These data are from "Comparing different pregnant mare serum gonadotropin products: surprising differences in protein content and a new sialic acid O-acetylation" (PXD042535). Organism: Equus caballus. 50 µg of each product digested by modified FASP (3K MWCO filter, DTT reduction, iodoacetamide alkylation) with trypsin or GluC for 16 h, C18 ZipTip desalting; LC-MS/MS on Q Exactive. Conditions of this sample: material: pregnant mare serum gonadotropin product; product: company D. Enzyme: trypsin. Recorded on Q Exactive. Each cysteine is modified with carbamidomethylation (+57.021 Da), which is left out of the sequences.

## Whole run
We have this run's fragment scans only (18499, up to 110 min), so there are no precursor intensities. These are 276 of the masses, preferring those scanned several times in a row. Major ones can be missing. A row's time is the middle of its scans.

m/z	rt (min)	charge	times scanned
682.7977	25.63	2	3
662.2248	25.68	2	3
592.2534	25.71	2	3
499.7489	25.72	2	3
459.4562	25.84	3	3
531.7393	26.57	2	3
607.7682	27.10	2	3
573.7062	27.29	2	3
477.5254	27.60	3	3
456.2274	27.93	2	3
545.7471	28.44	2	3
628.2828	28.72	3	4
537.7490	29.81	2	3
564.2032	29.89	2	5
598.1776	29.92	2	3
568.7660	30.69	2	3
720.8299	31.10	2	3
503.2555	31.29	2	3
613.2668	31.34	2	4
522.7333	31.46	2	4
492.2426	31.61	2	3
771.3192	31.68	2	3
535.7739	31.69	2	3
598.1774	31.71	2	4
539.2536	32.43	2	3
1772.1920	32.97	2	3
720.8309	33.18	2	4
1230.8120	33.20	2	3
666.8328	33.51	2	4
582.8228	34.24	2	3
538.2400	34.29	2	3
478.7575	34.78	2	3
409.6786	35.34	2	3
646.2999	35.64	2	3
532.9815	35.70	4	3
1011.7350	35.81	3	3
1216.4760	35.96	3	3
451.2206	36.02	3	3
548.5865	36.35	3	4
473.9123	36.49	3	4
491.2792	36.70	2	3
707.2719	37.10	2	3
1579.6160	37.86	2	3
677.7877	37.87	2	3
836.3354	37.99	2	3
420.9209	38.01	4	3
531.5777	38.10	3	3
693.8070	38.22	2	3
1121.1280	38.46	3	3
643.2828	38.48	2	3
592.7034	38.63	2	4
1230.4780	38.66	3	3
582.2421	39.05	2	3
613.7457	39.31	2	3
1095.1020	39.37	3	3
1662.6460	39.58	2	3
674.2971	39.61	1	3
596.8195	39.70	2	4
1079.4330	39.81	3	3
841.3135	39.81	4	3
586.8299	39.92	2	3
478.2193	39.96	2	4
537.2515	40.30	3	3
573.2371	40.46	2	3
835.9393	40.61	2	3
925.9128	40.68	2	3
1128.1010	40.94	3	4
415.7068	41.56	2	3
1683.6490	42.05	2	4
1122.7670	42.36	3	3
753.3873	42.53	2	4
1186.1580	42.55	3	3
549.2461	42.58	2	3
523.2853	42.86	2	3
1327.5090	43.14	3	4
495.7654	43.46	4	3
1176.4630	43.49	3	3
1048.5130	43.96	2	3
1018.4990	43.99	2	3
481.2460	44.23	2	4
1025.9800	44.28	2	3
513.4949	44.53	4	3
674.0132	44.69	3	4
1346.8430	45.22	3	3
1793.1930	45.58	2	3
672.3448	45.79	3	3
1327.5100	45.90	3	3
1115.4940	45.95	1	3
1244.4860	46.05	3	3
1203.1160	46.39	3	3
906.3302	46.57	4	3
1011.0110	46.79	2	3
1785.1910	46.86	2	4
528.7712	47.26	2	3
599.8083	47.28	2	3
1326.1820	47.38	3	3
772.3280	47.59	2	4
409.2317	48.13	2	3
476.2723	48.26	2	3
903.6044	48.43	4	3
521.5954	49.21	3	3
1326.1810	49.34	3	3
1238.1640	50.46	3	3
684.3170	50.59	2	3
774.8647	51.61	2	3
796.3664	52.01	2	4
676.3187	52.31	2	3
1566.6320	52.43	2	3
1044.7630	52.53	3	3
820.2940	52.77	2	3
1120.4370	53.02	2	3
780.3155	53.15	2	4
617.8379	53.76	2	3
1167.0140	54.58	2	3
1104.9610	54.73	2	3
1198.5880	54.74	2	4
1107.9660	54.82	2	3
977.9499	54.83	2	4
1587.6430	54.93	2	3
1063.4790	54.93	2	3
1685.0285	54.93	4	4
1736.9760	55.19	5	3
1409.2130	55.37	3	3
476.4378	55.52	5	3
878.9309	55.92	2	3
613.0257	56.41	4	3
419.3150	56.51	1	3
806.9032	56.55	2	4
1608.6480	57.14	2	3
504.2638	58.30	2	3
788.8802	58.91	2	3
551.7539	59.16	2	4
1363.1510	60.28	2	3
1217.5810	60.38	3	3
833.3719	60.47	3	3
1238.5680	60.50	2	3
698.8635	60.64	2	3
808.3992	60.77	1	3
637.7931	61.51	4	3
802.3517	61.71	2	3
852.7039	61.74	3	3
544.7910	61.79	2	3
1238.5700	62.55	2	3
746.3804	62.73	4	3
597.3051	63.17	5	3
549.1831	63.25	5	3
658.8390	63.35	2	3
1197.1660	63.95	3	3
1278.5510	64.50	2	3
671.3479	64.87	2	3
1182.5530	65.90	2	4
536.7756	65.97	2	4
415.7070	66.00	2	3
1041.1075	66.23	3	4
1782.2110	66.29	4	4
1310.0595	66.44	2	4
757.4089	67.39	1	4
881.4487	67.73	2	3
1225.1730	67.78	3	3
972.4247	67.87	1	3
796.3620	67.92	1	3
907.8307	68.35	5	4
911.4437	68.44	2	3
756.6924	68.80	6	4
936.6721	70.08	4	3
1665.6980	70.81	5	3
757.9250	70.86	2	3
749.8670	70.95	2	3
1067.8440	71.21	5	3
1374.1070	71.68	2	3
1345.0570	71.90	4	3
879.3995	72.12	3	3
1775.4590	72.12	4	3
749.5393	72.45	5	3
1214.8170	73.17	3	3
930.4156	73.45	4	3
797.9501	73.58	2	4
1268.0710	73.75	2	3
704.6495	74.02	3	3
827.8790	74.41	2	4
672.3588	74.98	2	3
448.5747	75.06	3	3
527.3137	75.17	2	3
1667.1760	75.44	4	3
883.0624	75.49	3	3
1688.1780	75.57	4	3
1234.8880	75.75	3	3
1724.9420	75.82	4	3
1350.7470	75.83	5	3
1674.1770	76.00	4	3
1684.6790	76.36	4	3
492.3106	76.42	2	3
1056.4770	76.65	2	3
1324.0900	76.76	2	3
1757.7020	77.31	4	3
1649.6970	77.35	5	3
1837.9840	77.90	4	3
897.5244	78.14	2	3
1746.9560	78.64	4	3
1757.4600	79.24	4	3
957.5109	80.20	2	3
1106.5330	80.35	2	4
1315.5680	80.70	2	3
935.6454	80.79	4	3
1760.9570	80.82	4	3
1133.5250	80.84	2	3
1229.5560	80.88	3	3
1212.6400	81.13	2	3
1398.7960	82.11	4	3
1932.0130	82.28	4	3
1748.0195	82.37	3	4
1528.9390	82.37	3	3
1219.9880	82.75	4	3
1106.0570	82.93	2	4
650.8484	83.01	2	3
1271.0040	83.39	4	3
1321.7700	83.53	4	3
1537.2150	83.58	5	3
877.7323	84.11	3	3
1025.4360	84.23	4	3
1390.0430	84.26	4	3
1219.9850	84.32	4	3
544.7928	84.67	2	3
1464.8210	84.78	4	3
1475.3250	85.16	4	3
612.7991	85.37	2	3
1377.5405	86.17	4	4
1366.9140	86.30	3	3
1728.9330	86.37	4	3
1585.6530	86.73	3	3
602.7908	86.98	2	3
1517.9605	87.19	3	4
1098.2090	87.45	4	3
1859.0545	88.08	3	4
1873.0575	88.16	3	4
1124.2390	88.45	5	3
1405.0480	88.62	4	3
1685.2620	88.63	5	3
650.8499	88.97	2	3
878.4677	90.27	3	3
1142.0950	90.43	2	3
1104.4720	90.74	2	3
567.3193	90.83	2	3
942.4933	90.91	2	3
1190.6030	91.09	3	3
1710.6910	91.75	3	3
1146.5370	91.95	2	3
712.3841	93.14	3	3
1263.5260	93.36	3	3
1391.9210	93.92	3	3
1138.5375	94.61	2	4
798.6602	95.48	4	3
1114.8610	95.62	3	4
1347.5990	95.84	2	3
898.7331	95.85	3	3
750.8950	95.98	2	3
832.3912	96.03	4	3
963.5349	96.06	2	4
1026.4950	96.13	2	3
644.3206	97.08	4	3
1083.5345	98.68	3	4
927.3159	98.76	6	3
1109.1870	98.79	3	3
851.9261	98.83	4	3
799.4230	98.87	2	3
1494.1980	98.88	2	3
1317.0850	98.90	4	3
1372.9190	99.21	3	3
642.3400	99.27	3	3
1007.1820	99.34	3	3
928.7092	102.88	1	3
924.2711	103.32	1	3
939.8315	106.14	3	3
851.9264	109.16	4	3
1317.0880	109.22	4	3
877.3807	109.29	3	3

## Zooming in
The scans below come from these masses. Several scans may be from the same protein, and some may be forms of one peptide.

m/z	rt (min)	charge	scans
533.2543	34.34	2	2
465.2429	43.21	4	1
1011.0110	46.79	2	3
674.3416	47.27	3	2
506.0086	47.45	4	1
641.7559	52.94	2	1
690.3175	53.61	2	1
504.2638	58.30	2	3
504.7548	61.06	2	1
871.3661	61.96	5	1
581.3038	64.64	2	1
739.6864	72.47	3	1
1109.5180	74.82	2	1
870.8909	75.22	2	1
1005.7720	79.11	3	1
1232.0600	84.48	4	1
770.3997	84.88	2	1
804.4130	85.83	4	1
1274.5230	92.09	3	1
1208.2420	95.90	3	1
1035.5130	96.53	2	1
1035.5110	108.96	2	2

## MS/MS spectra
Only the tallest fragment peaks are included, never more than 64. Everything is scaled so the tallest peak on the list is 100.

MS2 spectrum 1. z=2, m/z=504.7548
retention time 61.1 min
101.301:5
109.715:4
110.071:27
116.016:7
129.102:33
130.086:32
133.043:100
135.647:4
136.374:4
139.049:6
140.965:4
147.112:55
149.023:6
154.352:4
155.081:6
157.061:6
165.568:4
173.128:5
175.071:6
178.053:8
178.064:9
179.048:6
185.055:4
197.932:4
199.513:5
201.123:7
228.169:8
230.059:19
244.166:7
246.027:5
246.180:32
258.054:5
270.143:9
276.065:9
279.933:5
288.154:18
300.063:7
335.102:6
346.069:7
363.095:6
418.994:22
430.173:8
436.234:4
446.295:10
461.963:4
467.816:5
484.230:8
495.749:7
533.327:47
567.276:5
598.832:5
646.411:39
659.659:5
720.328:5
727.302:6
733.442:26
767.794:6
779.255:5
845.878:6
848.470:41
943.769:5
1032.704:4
Ion assignments: 147.112 y_1 +K | 246.180 y_2 +V | 446.295 y_4 +SL | 533.327 y_5 +S | 646.411 y_6 +L | 733.442 y_7 +S | 848.470 y_8 +N(deam) | 276.065 b_2 +CN(deam) | 363.095 b_3 +S | 129.102 y_1-H2O | 130.086 y_1-NH3 | 228.169 y_2-H2O | 258.054 b_2-H2O | 346.069 b_3-NH3 | 133.043 a_1 | 335.102 a_3 | 495.749 prec-H2O 2+ | 157.061 internal SS-H2O | 173.128 internal SL-CO | 175.071 internal SS | 201.123 internal SL | 270.143 internal SLS-H2O | 288.154 internal SLS
Putative peptide: CN(deam)SLSSLVK
Certainty: very strong

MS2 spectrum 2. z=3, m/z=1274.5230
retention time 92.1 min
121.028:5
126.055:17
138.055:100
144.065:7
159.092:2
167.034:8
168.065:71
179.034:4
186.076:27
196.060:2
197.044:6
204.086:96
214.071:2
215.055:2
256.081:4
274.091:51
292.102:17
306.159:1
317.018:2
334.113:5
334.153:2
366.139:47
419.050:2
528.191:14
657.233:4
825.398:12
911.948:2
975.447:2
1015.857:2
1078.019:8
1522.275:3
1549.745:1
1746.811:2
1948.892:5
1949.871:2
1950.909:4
Ion assignments: no assignments
Putative peptide: none found

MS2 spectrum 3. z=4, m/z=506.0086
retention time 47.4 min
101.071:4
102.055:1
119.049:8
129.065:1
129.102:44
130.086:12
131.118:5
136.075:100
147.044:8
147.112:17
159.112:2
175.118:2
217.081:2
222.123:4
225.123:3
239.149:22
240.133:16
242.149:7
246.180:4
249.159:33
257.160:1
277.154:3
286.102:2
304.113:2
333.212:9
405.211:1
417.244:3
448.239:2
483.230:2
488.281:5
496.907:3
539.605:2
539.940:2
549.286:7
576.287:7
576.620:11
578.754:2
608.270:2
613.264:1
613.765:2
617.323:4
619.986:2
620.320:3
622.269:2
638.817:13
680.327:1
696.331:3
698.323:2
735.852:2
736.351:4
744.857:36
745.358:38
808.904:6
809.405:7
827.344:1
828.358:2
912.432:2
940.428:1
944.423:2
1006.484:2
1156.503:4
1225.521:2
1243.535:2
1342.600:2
Ion assignments: 147.112 y_1 +K | 246.180 y_2 +V | 333.212 y_3 +S | 448.239 y_4 +D | 549.286 y_5 +T | 1006.484 y_9 | 638.817 y_11 2+ +NR | 696.331 y_12 2+ +D | 744.857 y_13 2+ +P | 496.907 y_13 3+ | 808.904 y_14 2+ +K | 539.605 y_14 3+ | 619.986 y_16 3+ +IQ | 277.154 b_2 +YI | 405.211 b_3 +Q | 680.327 b_11 2+ | 129.102 y_1-H2O | 130.086 y_1-NH3 | 735.852 y_13-H2O 2+ | 249.159 a_2 | 217.081 internal TD | 242.149 internal IQ | 257.160 internal QK | 286.102 internal TDS-H2O | 304.113 internal TDS | 483.230 internal PDNR | 101.071 imm. Q | 136.075 imm. Y | 539.940 y_14 3+ iso1 | 620.320 y_16 3+ iso1 | 736.351 y_13-H2O 2+ iso1 | 745.358 y_13 2+ iso1 | 809.405 y_14 2+ iso1
Putative peptide: YIQKPDNRPCSITDSVK
Certainty: very strong

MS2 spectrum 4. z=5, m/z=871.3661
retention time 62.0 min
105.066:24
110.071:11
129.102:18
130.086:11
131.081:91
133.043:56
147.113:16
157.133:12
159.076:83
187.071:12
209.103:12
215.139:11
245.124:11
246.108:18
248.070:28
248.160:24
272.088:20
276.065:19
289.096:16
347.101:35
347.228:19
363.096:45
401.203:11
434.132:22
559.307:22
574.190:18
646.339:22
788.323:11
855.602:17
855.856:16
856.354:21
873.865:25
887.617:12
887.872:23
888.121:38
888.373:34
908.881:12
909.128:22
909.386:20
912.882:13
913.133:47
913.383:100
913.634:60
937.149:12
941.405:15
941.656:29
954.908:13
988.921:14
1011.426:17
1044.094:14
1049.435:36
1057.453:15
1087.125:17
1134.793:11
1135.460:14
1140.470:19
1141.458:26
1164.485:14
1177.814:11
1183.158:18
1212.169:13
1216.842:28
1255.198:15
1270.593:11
Ion assignments: 147.113 y_1 +K | 248.160 y_2 +T | 347.228 y_3 +V | 559.307 y_5 +PD | 646.339 y_6 +S | 1270.593 y_11 | 988.921 y_16 2+ | 1057.453 y_17 2+ +H | 1011.426 y_25 3+ | 1049.435 y_26 3+ +N | 1087.125 y_27 3+ +L | 1140.470 y_28 3+ +C | 1183.158 y_30 3+ +GA | 1216.842 y_31 3+ +T | 159.076 b_2 +SA | 246.108 b_3 +S | 129.102 y_1-H2O | 130.086 y_1-NH3 | 574.190 b_6-H2O | 788.323 b_8-H2O | 131.081 a_2 | 289.096 internal GAC | 347.101 internal CDA | 363.096 internal SCD | 401.203 internal DALT | 434.132 internal ASCD | 110.071 imm. H | 133.043 imm. C(cam)
Putative peptide: SASCDALTGACLNCQENSKGDHCEECKEGFYQSPDVTK
Certainty: strong

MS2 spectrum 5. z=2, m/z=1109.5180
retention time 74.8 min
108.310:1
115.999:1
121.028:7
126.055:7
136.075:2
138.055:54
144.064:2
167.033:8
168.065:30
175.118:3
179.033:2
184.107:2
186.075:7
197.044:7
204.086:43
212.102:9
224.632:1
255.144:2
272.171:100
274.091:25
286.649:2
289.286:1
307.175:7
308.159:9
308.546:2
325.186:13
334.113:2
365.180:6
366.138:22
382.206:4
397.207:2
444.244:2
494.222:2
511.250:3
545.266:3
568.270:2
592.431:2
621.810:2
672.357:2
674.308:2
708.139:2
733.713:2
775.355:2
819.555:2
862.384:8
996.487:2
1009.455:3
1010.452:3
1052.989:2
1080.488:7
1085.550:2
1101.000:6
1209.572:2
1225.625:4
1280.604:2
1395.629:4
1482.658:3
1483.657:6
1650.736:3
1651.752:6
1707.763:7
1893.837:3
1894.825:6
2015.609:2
Ion assignments: 175.118 y_1 +R | 272.171 y_2 +P | 545.266 y_5 +SAD | 674.308 y_6 +E | 775.355 y_7 +T | 862.384 y_8 +S | 1009.455 y_9 +F | 1080.488 y_10 +A | 1280.604 y_12 +TV | 1395.629 y_13 +N(deam) | 1482.658 y_14 +S | 1707.763 y_17 +GPA | 1893.837 y_19 +GE | 212.102 b_2 +NP | 325.186 b_3 +L | 382.206 b_4 +G | 511.250 b_5 +E | 568.270 b_6 +G | 1209.572 b_13 | 255.144 y_2-NH3 | 307.175 b_3-H2O | 308.159 b_3-NH3 | 365.180 b_4-NH3 | 494.222 b_5-NH3 | 184.107 a_2 | 1101.000 prec-NH3 2+ | 397.207 internal PLGE | 1010.452 y_9 iso1 | 1483.657 y_14 iso1 | 1894.825 y_19 iso1
Putative peptide: NPLGEGPASN(deam)TVAFSTESADPR
Certainty: very strong

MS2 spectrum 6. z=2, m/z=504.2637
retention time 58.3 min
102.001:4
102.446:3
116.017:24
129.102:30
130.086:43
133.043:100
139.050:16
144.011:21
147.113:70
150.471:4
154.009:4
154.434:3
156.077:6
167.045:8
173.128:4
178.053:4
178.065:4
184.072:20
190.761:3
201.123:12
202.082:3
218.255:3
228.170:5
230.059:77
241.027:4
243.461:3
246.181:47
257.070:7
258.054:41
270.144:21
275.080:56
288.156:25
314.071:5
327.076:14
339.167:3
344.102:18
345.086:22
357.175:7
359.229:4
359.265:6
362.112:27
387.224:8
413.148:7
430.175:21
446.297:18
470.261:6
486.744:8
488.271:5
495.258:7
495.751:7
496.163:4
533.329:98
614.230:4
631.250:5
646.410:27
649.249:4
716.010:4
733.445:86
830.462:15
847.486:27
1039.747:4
Compared with scan 1, the neutral mass is about 0.98 Da lighter. The peaks in common include scan 1's y_1, y_2, y_4, y_5, y_6 and y_7. Shifted by that mass: that scan's b_2 to 275.080, b_3 to 362.112, y_8 to 847.486.
Ion assignments: 147.113 y_1 +K | 246.181 y_2 +V | 359.265 y_3 +L | 446.297 y_4 +S | 533.329 y_5 +S | 646.410 y_6 +L | 733.445 y_7 +S | 847.486 y_8 +N | 275.080 b_2 +CN | 362.112 b_3 +S | 129.102 y_1-H2O | 130.086 y_1-NH3 | 228.170 y_2-H2O | 830.462 y_8-NH3 | 257.070 b_2-H2O | 258.054 b_2-NH3 | 344.102 b_3-H2O | 345.086 b_3-NH3 | 631.250 b_6-H2O | 133.043 a_1 | 495.258 prec-H2O 2+ | 495.751 prec-NH3 2+ | 173.128 internal SL-CO | 184.072 internal NS-H2O | 201.123 internal SL | 202.082 internal NS | 270.144 internal SLS-H2O | 288.156 internal SLS | 387.224 internal SSLV
Putative peptide: CNSLSSLVK
Certainty: very strong

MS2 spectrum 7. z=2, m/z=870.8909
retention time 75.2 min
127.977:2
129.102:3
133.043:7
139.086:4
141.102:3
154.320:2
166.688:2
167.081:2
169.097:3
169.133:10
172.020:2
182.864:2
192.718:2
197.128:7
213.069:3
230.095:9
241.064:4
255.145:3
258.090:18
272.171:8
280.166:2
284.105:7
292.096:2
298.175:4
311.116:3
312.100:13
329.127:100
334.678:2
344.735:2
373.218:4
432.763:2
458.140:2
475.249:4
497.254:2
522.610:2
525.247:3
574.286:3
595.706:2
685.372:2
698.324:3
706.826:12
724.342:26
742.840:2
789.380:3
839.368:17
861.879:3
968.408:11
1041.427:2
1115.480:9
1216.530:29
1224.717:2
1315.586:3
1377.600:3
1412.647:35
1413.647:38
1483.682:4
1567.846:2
Ion assignments: 272.171 y_2 +PR | 373.218 y_3 +T | 724.342 y_6 +GMY | 839.368 y_7 +N(deam) | 968.408 y_8 +E | 1115.480 y_9 +F | 1216.530 y_10 +T | 1315.586 y_11 +V | 1412.647 y_12 +P | 706.826 y_12 2+ | 1483.682 y_13 +A | 258.090 b_2 +CP | 329.127 b_3 +A | 525.247 b_5 +PV | 255.145 y_2-NH3 | 311.116 b_3-H2O | 133.043 a_1 | 230.095 a_2 | 497.254 a_5 | 861.879 prec-H2O 2+ | 141.102 internal PA-CO | 169.097 internal PA | 169.133 internal PV-CO | 197.128 internal PV | 280.166 internal PVT-H2O | 298.175 internal PVT | 574.286 internal PVTFE | 1413.647 y_12 iso1
Putative peptide: CPAPVTFEN(deam)GMYTPR
Certainty: very strong

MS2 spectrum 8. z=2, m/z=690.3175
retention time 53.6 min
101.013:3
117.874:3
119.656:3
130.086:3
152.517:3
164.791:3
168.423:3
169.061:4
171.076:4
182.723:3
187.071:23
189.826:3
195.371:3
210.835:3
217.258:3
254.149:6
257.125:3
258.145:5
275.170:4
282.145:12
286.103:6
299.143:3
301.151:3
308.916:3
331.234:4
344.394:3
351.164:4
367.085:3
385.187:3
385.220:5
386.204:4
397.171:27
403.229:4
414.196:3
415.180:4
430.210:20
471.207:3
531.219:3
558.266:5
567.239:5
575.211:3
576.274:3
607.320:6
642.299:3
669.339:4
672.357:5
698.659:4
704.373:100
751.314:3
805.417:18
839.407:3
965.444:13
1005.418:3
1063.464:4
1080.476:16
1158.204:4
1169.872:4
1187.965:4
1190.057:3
Ion assignments: 275.170 y_2 +QK | 403.229 y_3 +Q | 607.320 y_5 +GF | 704.373 y_6 +P | 805.417 y_7 +T | 965.444 y_8 +C | 1080.476 y_9 +D | 187.071 b_2 +EG | 415.180 b_4 +LD | 575.211 b_5 +C | 130.086 y_1-NH3 | 258.145 y_2-NH3 | 385.220 y_3-H2O | 386.204 y_3-NH3 | 169.061 b_2-H2O | 282.145 b_3-H2O | 397.171 b_4-H2O | 257.125 internal QQ | 430.210 internal PGFQ | 558.266 internal PGFQQ
Putative peptide: EGLDCTPGFQQK
Certainty: very strong

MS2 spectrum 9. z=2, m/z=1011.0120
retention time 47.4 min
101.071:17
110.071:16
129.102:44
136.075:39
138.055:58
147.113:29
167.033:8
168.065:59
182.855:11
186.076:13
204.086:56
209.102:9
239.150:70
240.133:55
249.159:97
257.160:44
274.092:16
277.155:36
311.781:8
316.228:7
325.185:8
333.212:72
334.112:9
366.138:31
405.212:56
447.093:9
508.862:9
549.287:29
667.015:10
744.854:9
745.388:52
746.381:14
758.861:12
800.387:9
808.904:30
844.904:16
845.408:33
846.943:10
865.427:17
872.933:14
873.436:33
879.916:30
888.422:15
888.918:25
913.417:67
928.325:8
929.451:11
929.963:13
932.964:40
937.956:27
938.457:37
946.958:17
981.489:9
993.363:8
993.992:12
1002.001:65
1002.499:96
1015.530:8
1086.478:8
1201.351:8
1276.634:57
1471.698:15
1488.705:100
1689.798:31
Same neutral mass as scan 3, at another charge and at about the same time. Shared peaks include scan 3's b_2, b_3, y_1, y_3, y_5, y_13 2+ and y_14 2+.
Ion assignments: 147.113 y_1 +K | 333.212 y_3 +SV | 549.287 y_5 +TD | 1276.634 y_11 | 1488.705 y_13 +PD | 744.854 y_13 2+ | 808.904 y_14 2+ +K | 872.933 y_15 2+ +Q | 277.155 b_2 +YI | 405.212 b_3 +Q | 745.388 b_6 +KPD | 1015.530 b_8 +NR | 844.904 b_14 2+ | 888.422 b_15 2+ +S | 937.956 b_16 2+ +V | 129.102 y_1-H2O | 800.387 y_14-NH3 2+ | 879.916 b_15-NH3 2+ | 929.451 b_16-NH3 2+ | 249.159 a_2 | 1002.001 prec-H2O 2+ | 1002.499 prec-NH3 2+ | 257.160 internal QK | 101.071 imm. Q | 136.075 imm. Y | 845.408 b_14 2+ iso1 | 888.918 b_15 2+ iso1 | 938.457 b_16 2+ iso1
Putative peptide: YIQKPDNRPCSITDSVK
Certainty: very strong

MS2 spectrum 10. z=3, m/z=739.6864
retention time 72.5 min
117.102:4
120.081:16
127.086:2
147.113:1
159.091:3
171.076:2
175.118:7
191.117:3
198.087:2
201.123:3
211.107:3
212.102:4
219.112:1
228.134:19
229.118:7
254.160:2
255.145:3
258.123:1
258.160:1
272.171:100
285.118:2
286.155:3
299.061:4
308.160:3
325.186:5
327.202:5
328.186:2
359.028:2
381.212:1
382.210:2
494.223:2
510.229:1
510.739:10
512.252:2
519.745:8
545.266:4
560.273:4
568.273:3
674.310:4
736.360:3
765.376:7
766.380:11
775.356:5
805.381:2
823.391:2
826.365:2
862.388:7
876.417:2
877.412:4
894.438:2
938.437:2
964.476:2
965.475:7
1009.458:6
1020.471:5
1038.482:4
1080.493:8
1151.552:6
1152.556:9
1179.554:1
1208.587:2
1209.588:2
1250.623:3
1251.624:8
Compared with scan 5, the neutral mass is about 0.98 Da lighter. Recurring here: scan 5's y_1, y_2, y_5, y_6, y_7, y_8, y_9 and y_10. Moved by the same mass: that scan's b_13 to 1208.587.
Ion assignments: 175.118 y_1 +R | 272.171 y_2 +P | 545.266 y_5 +SAD | 674.310 y_6 +E | 775.356 y_7 +T | 862.388 y_8 +S | 1009.458 y_9 +F | 1080.493 y_10 +A | 1179.554 y_11 +V | 212.102 b_2 +NP | 325.186 b_3 +L | 382.210 b_4 +G | 568.273 b_6 +EG | 736.360 b_8 +PA | 823.391 b_9 +S | 1038.482 b_11 +NT | 1208.587 b_13 +VA | 254.160 y_2-H2O | 255.145 y_2-NH3 | 308.160 b_3-NH3 | 494.223 b_5-NH3 | 805.381 b_9-H2O | 1020.471 b_11-H2O | 191.117 internal AF-CO | 201.123 internal TV | 219.112 internal AF | 120.081 imm. F | 1209.588 b_13 iso1
Putative peptide: NPLGEGPASNTVAFSTESADPR
Certainty: very strong
Likely co-fragmented peptide: VQVWAQPTGESFK/2 at m/z 738.88, with 147.113 y_1 | 228.134 b_2 | 327.202 b_3 | 381.212 y_3 | 765.376 y_7 | 964.476 y_9

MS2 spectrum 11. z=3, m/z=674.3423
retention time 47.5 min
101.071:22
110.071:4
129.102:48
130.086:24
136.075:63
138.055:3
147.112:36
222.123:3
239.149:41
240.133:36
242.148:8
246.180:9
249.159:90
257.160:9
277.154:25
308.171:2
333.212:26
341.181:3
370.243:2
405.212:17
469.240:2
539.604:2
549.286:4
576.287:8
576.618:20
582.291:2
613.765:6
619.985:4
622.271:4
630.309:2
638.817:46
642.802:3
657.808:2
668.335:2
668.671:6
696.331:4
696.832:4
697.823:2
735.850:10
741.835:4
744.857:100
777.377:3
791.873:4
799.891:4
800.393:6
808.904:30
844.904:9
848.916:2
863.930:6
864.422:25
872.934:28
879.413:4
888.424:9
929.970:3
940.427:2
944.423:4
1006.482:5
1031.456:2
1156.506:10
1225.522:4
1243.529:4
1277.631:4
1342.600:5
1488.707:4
The same neutral mass as scan 3, at another charge and at about the same time. The peaks in common include scan 3's y_5, y_9, y_11 2+, y_12 2+, y_13 2+, y_14 2+, y_14 3+ and y_16 3+.
Ion assignments: 147.112 y_1 +K | 246.180 y_2 +V | 333.212 y_3 +S | 549.286 y_5 +TD | 1006.482 y_9 | 638.817 y_11 2+ +NR | 696.331 y_12 2+ +D | 1488.707 y_13 +P | 744.857 y_13 2+ | 808.904 y_14 2+ +K | 539.604 y_14 3+ | 872.934 y_15 2+ +Q | 582.291 y_15 3+ | 619.985 y_16 3+ +I | 277.154 b_2 +YI | 405.212 b_3 +Q | 844.904 b_14 2+ | 888.424 b_15 2+ +S | 129.102 y_1-H2O | 130.086 y_1-NH3 | 630.309 y_11-NH3 2+ | 735.850 y_13-H2O 2+ | 799.891 y_14-H2O 2+ | 800.393 y_14-NH3 2+ | 863.930 y_15-H2O 2+ | 864.422 y_15-NH3 2+ | 879.413 b_15-H2O 2+ | 249.159 a_2 | 668.335 prec-H2O 3+ | 668.671 prec-NH3 3+ | 242.148 internal IQ | 257.160 internal QK | 341.181 internal KPD | 370.243 internal IQK | 469.240 internal QKPD | 101.071 imm. Q | 136.075 imm. Y | 696.832 y_12 2+ iso1
Putative peptide: YIQKPDNRPCSITDSVK
Certainty: very strong

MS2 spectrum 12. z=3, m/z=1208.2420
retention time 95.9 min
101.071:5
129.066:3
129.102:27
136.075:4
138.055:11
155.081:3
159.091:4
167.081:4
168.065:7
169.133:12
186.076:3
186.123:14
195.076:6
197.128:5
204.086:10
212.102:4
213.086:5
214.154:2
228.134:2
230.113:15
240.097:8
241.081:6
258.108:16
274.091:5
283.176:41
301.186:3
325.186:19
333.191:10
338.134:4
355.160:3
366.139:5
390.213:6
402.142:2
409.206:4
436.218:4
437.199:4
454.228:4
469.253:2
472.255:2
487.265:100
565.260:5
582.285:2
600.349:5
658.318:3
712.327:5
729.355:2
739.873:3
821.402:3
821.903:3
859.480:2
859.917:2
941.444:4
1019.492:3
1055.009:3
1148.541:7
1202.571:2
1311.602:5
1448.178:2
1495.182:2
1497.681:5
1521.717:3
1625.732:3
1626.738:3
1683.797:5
Ion assignments: 333.191 y_2 +KW | 390.213 y_3 +G | 487.265 y_4 +P | 600.349 y_5 +I | 1019.492 y_9 | 1148.541 y_10 +E | 1311.602 y_11 +Y | 1497.681 y_12 +W | 1625.732 y_13 +Q | 258.108 b_2 +QE | 355.160 b_3 +P | 454.228 b_4 +V | 582.285 b_5 +Q | 729.355 b_6 +F | 469.253 y_4-H2O | 240.097 b_2-H2O | 241.081 b_2-NH3 | 338.134 b_3-NH3 | 436.218 b_4-H2O | 437.199 b_4-NH3 | 565.260 b_5-NH3 | 712.327 b_6-NH3 | 941.444 b_17-NH3 2+ | 1055.009 b_19-NH3 2+ | 101.071 a_1 | 230.113 a_2 | 1202.571 prec-NH3 3+ | 155.081 internal PG | 169.133 internal PV-CO | 186.123 internal GK | 197.128 internal PV | 228.134 internal VQ | 283.176 internal PGK | 325.186 internal PVQ | 472.255 internal PVQF | 658.318 internal PVQFGE | 136.075 imm. Y | 159.091 imm. W | 1626.738 y_13 iso1
Putative peptide: QEPVQFGEIGGHTQINYVQWYECGTTIPGKW
Certainty: very strong

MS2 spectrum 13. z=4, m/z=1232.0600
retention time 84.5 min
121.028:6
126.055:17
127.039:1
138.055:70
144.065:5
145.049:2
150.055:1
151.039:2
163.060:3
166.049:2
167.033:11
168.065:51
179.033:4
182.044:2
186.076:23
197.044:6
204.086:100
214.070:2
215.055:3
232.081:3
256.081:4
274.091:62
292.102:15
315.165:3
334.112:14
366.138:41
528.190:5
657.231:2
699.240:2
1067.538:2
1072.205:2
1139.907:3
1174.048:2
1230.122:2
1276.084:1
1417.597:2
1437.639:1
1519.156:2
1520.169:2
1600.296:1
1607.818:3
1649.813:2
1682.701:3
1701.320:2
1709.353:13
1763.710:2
Ion assignments: no assignments
Putative peptide: no reliable match

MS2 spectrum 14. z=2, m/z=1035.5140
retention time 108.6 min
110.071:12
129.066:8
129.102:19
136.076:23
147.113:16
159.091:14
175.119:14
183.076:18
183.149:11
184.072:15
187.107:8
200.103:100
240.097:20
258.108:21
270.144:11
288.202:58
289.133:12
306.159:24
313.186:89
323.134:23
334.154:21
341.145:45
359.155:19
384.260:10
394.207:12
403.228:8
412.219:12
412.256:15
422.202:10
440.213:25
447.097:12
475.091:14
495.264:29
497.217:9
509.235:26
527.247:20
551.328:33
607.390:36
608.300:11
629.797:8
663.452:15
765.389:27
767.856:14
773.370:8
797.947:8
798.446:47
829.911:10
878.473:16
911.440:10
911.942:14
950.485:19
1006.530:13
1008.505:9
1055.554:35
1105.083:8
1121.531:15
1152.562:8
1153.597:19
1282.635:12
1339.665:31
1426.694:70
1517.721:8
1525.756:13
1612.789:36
Ion assignments: 175.119 y_1 +R | 288.202 y_2 +L | 403.228 y_3 +D | 765.389 y_6 +NTF | 878.473 y_7 +I | 1006.530 y_8 +Q | 1153.597 y_9 +F | 1282.635 y_10 +E | 1339.665 y_11 +G | 1426.694 y_12 +S | 1525.756 y_13 +V | 1612.789 y_14 +S | 258.108 b_2 +EQ | 359.155 b_3 +T | 240.097 b_2-H2O | 341.145 b_3-H2O | 440.213 b_4-H2O | 527.247 b_5-H2O
Putative peptide: EQTVSVSGEFQINTFDLR
Certainty: very strong

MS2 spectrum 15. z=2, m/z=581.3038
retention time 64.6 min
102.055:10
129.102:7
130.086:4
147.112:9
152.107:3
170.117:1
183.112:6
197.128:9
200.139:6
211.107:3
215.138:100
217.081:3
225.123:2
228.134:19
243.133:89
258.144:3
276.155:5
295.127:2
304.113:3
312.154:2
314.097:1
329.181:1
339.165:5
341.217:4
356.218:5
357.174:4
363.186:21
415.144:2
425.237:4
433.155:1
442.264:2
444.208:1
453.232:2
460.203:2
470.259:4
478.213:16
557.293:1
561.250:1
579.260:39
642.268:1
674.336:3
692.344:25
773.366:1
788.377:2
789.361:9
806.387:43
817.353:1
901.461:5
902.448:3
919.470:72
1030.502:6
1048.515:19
Ion assignments: 147.112 y_1 +K | 276.155 y_2 +E | 363.186 y_3 +S | 478.213 y_4 +D | 579.260 y_5 +T | 692.344 y_6 +L | 806.387 y_7 +N | 919.470 y_8 +L | 1048.515 y_9 +E | 243.133 b_2 +LE | 356.218 b_3 +L | 470.259 b_4 +N | 129.102 y_1-H2O | 130.086 y_1-NH3 | 258.144 y_2-H2O | 460.203 y_4-H2O | 561.250 y_5-H2O | 674.336 y_6-H2O | 788.377 y_7-H2O | 789.361 y_7-NH3 | 901.461 y_8-H2O | 902.448 y_8-NH3 | 1030.502 y_9-H2O | 225.123 b_2-H2O | 453.232 b_4-NH3 | 215.138 a_2 | 442.264 a_4 | 200.139 internal LN-CO | 217.081 internal TD | 228.134 internal LN | 304.113 internal TDS | 329.181 internal NLT | 339.165 internal ELN-H2O | 341.217 internal LNL | 357.174 internal ELN | 433.155 internal TDSE | 444.208 internal NLTD | 102.055 imm. E
Putative peptide: LELNLTDSEK
Certainty: very strong

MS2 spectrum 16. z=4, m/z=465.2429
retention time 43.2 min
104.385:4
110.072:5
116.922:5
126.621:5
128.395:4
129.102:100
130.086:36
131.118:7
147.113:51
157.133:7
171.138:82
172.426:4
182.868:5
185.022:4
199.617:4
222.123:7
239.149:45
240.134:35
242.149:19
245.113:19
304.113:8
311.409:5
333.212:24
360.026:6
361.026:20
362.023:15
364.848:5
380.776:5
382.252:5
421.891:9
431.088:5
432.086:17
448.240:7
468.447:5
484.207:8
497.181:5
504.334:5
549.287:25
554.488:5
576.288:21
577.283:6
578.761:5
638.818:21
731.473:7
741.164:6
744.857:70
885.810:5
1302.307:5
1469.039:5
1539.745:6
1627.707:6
Against scan 11, the neutral mass is about 163.06 Da lighter. Recurring here: that scan's y_1, y_3, y_5, y_11 2+ and y_13 2+. Moved by the same mass: scan 11's b_3 to 242.149 (b_2 here).
Ion assignments: 147.113 y_1 +K | 333.212 y_3 +SV | 448.240 y_4 +D | 549.287 y_5 +T | 638.818 y_11 2+ | 744.857 y_13 2+ +PD | 242.149 b_2 +IQ | 129.102 y_1-H2O | 130.086 y_1-NH3 | 304.113 internal TDS
Putative peptide: IQKPDNRPCSITDSVK
Certainty: strong

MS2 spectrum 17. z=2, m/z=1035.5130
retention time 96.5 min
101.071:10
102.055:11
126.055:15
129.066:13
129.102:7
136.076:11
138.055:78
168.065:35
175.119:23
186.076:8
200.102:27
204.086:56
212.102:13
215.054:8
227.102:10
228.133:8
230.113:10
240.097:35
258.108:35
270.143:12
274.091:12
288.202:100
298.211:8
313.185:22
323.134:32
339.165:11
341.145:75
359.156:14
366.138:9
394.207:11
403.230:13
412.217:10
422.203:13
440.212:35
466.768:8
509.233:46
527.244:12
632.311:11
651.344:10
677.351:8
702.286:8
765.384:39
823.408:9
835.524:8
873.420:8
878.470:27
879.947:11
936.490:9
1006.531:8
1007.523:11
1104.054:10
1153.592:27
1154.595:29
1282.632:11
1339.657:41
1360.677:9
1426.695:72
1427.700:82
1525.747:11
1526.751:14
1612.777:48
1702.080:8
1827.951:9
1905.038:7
The same precursor as scan 14, but 12 min earlier. Shared peaks include that scan's y_7, y_8, y_9, y_10, y_11, y_12, y_13 and y_14.
Ion assignments: 175.119 y_1 +R | 288.202 y_2 +L | 403.230 y_3 +D | 651.344 y_5 +TF | 765.384 y_6 +N | 878.470 y_7 +I | 1006.531 y_8 +Q | 1153.592 y_9 +F | 1282.632 y_10 +E | 1339.657 y_11 +G | 1426.695 y_12 +S | 1525.747 y_13 +V | 1612.777 y_14 +S | 258.108 b_2 +EQ | 359.156 b_3 +T | 240.097 b_2-H2O | 341.145 b_3-H2O | 440.212 b_4-H2O | 527.244 b_5-H2O | 102.055 a_1 | 230.113 a_2 | 228.133 internal IN | 101.071 imm. Q | 1154.595 y_9 iso1 | 1427.700 y_12 iso1 | 1526.751 y_13 iso1
Putative peptide: EQTVSVSGEFQINTFDLR
Certainty: very strong

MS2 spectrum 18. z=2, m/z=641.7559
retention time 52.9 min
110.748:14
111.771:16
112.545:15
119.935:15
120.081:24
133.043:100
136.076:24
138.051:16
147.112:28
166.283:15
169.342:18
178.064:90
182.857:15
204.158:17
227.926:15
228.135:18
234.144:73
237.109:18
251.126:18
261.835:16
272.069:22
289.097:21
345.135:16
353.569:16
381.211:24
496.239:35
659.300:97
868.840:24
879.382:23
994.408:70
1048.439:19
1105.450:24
Ion assignments: 147.112 y_1 +K | 234.144 y_2 +S | 381.211 y_3 +F | 496.239 y_4 +D | 659.300 y_5 +Y | 879.382 y_7 +GY | 994.408 y_8 +D | 289.097 b_2 +CQ | 1105.450 y_9-NH3 | 272.069 b_2-NH3 | 133.043 a_1 | 120.081 imm. F | 136.076 imm. Y
Putative peptide: CQDGYYDFSK
Certainty: very strong

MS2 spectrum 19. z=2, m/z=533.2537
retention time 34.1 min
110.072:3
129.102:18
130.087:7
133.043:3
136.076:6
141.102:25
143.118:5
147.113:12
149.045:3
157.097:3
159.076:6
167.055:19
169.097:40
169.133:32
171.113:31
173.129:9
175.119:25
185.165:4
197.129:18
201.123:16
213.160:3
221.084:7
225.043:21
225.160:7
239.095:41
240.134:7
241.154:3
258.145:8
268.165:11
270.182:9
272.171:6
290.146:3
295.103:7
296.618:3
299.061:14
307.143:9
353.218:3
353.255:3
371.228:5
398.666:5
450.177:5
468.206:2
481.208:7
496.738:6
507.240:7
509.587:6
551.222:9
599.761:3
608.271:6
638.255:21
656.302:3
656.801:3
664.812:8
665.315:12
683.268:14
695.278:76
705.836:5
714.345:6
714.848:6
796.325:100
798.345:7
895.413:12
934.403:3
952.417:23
Ion assignments: 175.119 y_1 +R | 290.146 y_2 +D | 450.177 y_3 +C | 551.222 y_4 +T | 638.255 y_5 +S | 695.278 y_6 +G | 796.325 y_7 +T | 398.666 y_7 2+ | 952.417 y_9 +GV | 171.113 b_2 +LG | 270.182 b_3 +V | 371.228 b_4 +T | 934.403 y_9-H2O | 353.218 b_4-H2O | 143.118 a_2 | 129.102 internal GV-CO | 157.097 internal GV | 159.076 internal TG | 173.129 internal VT-CO | 201.123 internal VT | 240.134 internal GVT-H2O | 258.145 internal GVT | 133.043 imm. C(cam)
Putative peptide: LGVTGSTCDR
Certainty: very strong

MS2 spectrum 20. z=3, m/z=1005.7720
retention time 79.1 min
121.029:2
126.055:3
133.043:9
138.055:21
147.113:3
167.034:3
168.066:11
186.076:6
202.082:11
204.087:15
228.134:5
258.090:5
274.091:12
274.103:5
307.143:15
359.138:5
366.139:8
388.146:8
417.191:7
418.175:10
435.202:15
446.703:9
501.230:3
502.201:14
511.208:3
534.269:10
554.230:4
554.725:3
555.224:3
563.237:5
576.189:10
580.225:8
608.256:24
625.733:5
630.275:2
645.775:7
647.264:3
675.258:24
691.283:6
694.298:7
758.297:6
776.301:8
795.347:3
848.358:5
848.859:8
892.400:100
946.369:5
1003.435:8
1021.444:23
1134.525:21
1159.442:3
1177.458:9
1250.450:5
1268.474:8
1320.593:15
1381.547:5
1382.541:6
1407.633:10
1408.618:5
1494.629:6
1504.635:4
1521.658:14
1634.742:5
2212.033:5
Ion assignments: 147.113 y_1 +K | 307.143 y_2 +C | 435.202 y_3 +Q | 534.269 y_4 +V | 694.298 y_5 +C | 795.347 y_6 +T | 892.400 y_7 +P | 446.703 y_7 2+ | 1021.444 y_8 +E | 1134.525 y_9 +L | 1320.593 y_11 +GE | 1407.633 y_12 +S | 1521.658 y_13 +N | 1634.742 y_14 +I | 258.090 b_2 +CP | 576.189 b_5 +CSA | 675.258 b_6 +V | 776.301 b_7 +T | 1268.474 b_12 | 1381.547 b_13 +I | 1494.629 b_14 +I | 417.191 y_3-H2O | 418.175 y_3-NH3 | 1003.435 y_8-H2O | 1504.635 y_13-NH3 | 758.297 b_7-H2O | 946.369 b_9-H2O | 1250.450 b_12-H2O | 133.043 a_1 | 647.264 a_6 | 202.082 internal NS | 228.134 internal IN | 274.103 internal SGE | 359.138 internal PTC | 388.146 internal NSGE | 1382.541 b_13 iso1
Putative peptide: CPCSAVTSTGSCIINSGELEPTCVQCK
Certainty: very strong

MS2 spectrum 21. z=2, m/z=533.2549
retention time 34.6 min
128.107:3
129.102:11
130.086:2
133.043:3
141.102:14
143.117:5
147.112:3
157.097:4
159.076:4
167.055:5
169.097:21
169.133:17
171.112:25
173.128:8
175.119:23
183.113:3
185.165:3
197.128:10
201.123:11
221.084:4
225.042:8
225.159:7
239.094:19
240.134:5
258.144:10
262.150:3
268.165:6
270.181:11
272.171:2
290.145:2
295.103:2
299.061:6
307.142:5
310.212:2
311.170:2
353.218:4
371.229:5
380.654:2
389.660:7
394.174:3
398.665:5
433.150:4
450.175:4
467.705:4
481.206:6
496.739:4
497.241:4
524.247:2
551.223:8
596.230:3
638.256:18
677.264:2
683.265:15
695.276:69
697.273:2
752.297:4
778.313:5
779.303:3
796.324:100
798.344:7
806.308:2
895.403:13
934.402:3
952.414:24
The same precursor as scan 19. The peaks in common include that scan's y_2, y_3, y_4, y_5, y_6, y_7, y_7 2+ and y_9.
Ion assignments: 175.119 y_1 +R | 290.145 y_2 +D | 450.175 y_3 +C | 551.223 y_4 +T | 638.256 y_5 +S | 695.276 y_6 +G | 796.324 y_7 +T | 398.665 y_7 2+ | 952.414 y_9 +GV | 171.112 b_2 +LG | 270.181 b_3 +V | 371.229 b_4 +T | 433.150 y_3-NH3 | 677.264 y_6-H2O | 778.313 y_7-H2O | 779.303 y_7-NH3 | 389.660 y_7-H2O 2+ | 934.402 y_9-H2O | 467.705 y_9-H2O 2+ | 353.218 b_4-H2O | 143.117 a_2 | 524.247 prec-H2O 2+ | 129.102 internal GV-CO | 157.097 internal GV | 159.076 internal TG | 173.128 internal VT-CO | 183.113 internal VT-H2O | 201.123 internal VT | 240.134 internal GVT-H2O | 258.144 internal GVT | 133.043 imm. C(cam)
Putative peptide: LGVTGSTCDR
Certainty: very strong

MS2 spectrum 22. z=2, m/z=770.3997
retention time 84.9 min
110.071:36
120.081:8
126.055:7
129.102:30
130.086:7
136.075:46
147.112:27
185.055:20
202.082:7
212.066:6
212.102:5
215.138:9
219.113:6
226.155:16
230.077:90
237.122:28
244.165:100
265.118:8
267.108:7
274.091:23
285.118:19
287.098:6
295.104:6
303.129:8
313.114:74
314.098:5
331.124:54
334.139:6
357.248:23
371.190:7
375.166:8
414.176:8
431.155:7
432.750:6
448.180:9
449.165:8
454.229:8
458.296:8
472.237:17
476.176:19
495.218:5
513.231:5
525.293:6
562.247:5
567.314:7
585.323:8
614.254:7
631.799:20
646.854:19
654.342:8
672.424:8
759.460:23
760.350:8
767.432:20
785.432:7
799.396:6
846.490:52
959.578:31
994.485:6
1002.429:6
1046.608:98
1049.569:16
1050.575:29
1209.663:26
Ion assignments: 147.112 y_1 +K | 244.165 y_2 +P | 357.248 y_3 +L | 458.296 y_4 +T | 672.424 y_6 +TL | 759.460 y_7 +S | 846.490 y_8 +S | 959.578 y_9 +L | 1046.608 y_10 +S | 1209.663 y_11 +Y | 230.077 b_2 +DN | 331.124 b_3 +T | 129.102 y_1-H2O | 130.086 y_1-NH3 | 226.155 y_2-H2O | 646.854 y_12-H2O 2+ | 212.066 b_2-H2O | 313.114 b_3-H2O | 314.098 b_3-NH3 | 476.176 b_4-H2O | 202.082 a_2 | 303.129 a_3 | 215.138 internal TL | 237.122 internal TY-CO | 265.118 internal TY | 136.075 imm. Y
Putative peptide: DNTYSLSSTLTLPK
Certainty: very strong

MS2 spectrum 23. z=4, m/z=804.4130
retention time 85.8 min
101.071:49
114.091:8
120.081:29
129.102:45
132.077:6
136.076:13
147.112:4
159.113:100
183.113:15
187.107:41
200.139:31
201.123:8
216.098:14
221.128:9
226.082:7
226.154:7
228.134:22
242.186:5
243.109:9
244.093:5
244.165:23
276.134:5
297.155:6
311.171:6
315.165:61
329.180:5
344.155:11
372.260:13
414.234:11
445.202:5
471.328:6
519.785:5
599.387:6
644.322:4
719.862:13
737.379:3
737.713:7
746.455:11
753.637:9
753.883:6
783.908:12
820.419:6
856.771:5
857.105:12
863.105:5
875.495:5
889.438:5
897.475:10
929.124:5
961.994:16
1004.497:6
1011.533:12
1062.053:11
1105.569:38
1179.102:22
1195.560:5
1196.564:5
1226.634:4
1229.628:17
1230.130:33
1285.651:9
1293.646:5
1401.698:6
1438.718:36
Ion assignments: 147.112 y_1 +K | 244.165 y_2 +P | 372.260 y_3 +K | 471.328 y_4 +V | 599.387 y_5 +Q | 746.455 y_6 +F | 875.495 y_7 +E | 519.785 y_8 2+ +Y | 1226.634 y_10 +TS | 1438.718 y_12 +PD | 719.862 y_12 2+ | 783.908 y_13 2+ +K | 897.475 y_15 2+ +NL | 961.994 y_16 2+ +E | 1011.533 y_17 2+ +V | 1062.053 y_18 2+ +T | 1105.569 y_19 2+ +S | 737.379 y_19 3+ | 1179.102 y_20 2+ +F | 1229.628 y_21 2+ +T | 1293.646 y_22 2+ +Q | 187.107 b_2 +SV | 315.165 b_3 +Q | 414.234 b_4 +V | 129.102 y_1-H2O | 226.154 y_2-H2O | 297.155 b_3-H2O | 159.113 a_2 | 183.113 internal VT-H2O | 200.139 internal VQ-CO | 201.123 internal VT | 216.098 internal TN | 226.082 internal EN-H2O | 228.134 internal VQ | 242.186 internal LK | 243.109 internal NQ | 244.093 internal EN | 276.134 internal FQ | 311.171 internal QVT-H2O | 329.180 internal QVT | 344.155 internal TNQ | 445.202 internal TNQT | 101.071 imm. Q | 120.081 imm. F | 136.076 imm. Y | 737.713 y_19 3+ iso1 | 1230.130 y_21 2+ iso1
Putative peptide: SVQVTNQTFSTVENLKPDTSYEFQVKPK
Certainty: very strong

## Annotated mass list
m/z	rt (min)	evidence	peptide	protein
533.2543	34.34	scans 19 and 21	LGVTGSTCDR	MEGF9
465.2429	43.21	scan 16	IQKPDNRPCSITDSVK	ABI3BP
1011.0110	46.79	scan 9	YIQKPDNRPCSITDSVK	ABI3BP
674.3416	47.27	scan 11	YIQKPDNRPCSITDSVK	ABI3BP
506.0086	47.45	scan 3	YIQKPDNRPCSITDSVK	ABI3BP
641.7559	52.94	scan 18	CQDGYYDFSK	MEGF9
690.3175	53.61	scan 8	EGLDCTPGFQQK	CDH13
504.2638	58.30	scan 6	CNSLSSLVK	LAMP2
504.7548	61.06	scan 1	CN(deam)SLSSLVK	LAMP2
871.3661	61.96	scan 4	SASCDALTGACLNCQENSKGDHCEECKEGFYQSPDVTK	MEGF9
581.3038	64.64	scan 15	LELNLTDSEK	LAMP2
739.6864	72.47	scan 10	NPLGEGPASNTVAFSTESADPR	ABI3BP
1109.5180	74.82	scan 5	NPLGEGPASN(deam)TVAFSTESADPR	ABI3BP
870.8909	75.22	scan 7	CPAPVTFEN(deam)GMYTPR	C3/C5 convertase (A0A3Q2HC43)
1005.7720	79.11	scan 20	CPCSAVTSTGSCIINSGELEPTCVQCK	MEGF9
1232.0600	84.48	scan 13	unlabelled	-
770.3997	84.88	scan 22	DNTYSLSSTLTLPK	Ig-like domain-containing protein (A0A3Q2LJM7)
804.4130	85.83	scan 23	SVQVTNQTFSTVENLKPDTSYEFQVKPK	ABI3BP
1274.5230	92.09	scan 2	unlabelled	-
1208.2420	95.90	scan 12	QEPVQFGEIGGHTQINYVQWYECGTTIPGKW	ABI3BP
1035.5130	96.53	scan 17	EQTVSVSGEFQINTFDLR	LAMP2
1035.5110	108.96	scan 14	EQTVSVSGEFQINTFDLR	LAMP2

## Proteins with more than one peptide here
- Scans 1, 6, 14, 15 and 17: 3 peptides of Lysosome-associated membrane glycoprotein 2 (LAMP2, A0A3Q2GWY0). These scans cover residues 29-38, 153-161 and 341-358 of its 446 residues.
- Scans 3, 5, 9, 10, 11, 12, 16 and 23: 5 peptides of ABI family member 3 binding protein (ABI3BP, A0A3Q2HMS9). These scans cover residues 1427-1443, 1509-1558 and 1667-1697 of its 1697 residues.
- Scans 4, 18, 19, 20 and 21: 4 peptides of Multiple epidermal growth factor-like domains protein 9 (MEGF9, F7CNQ3). These scans cover residues 273-292, 304-341 and 346-372 of its 599 residues.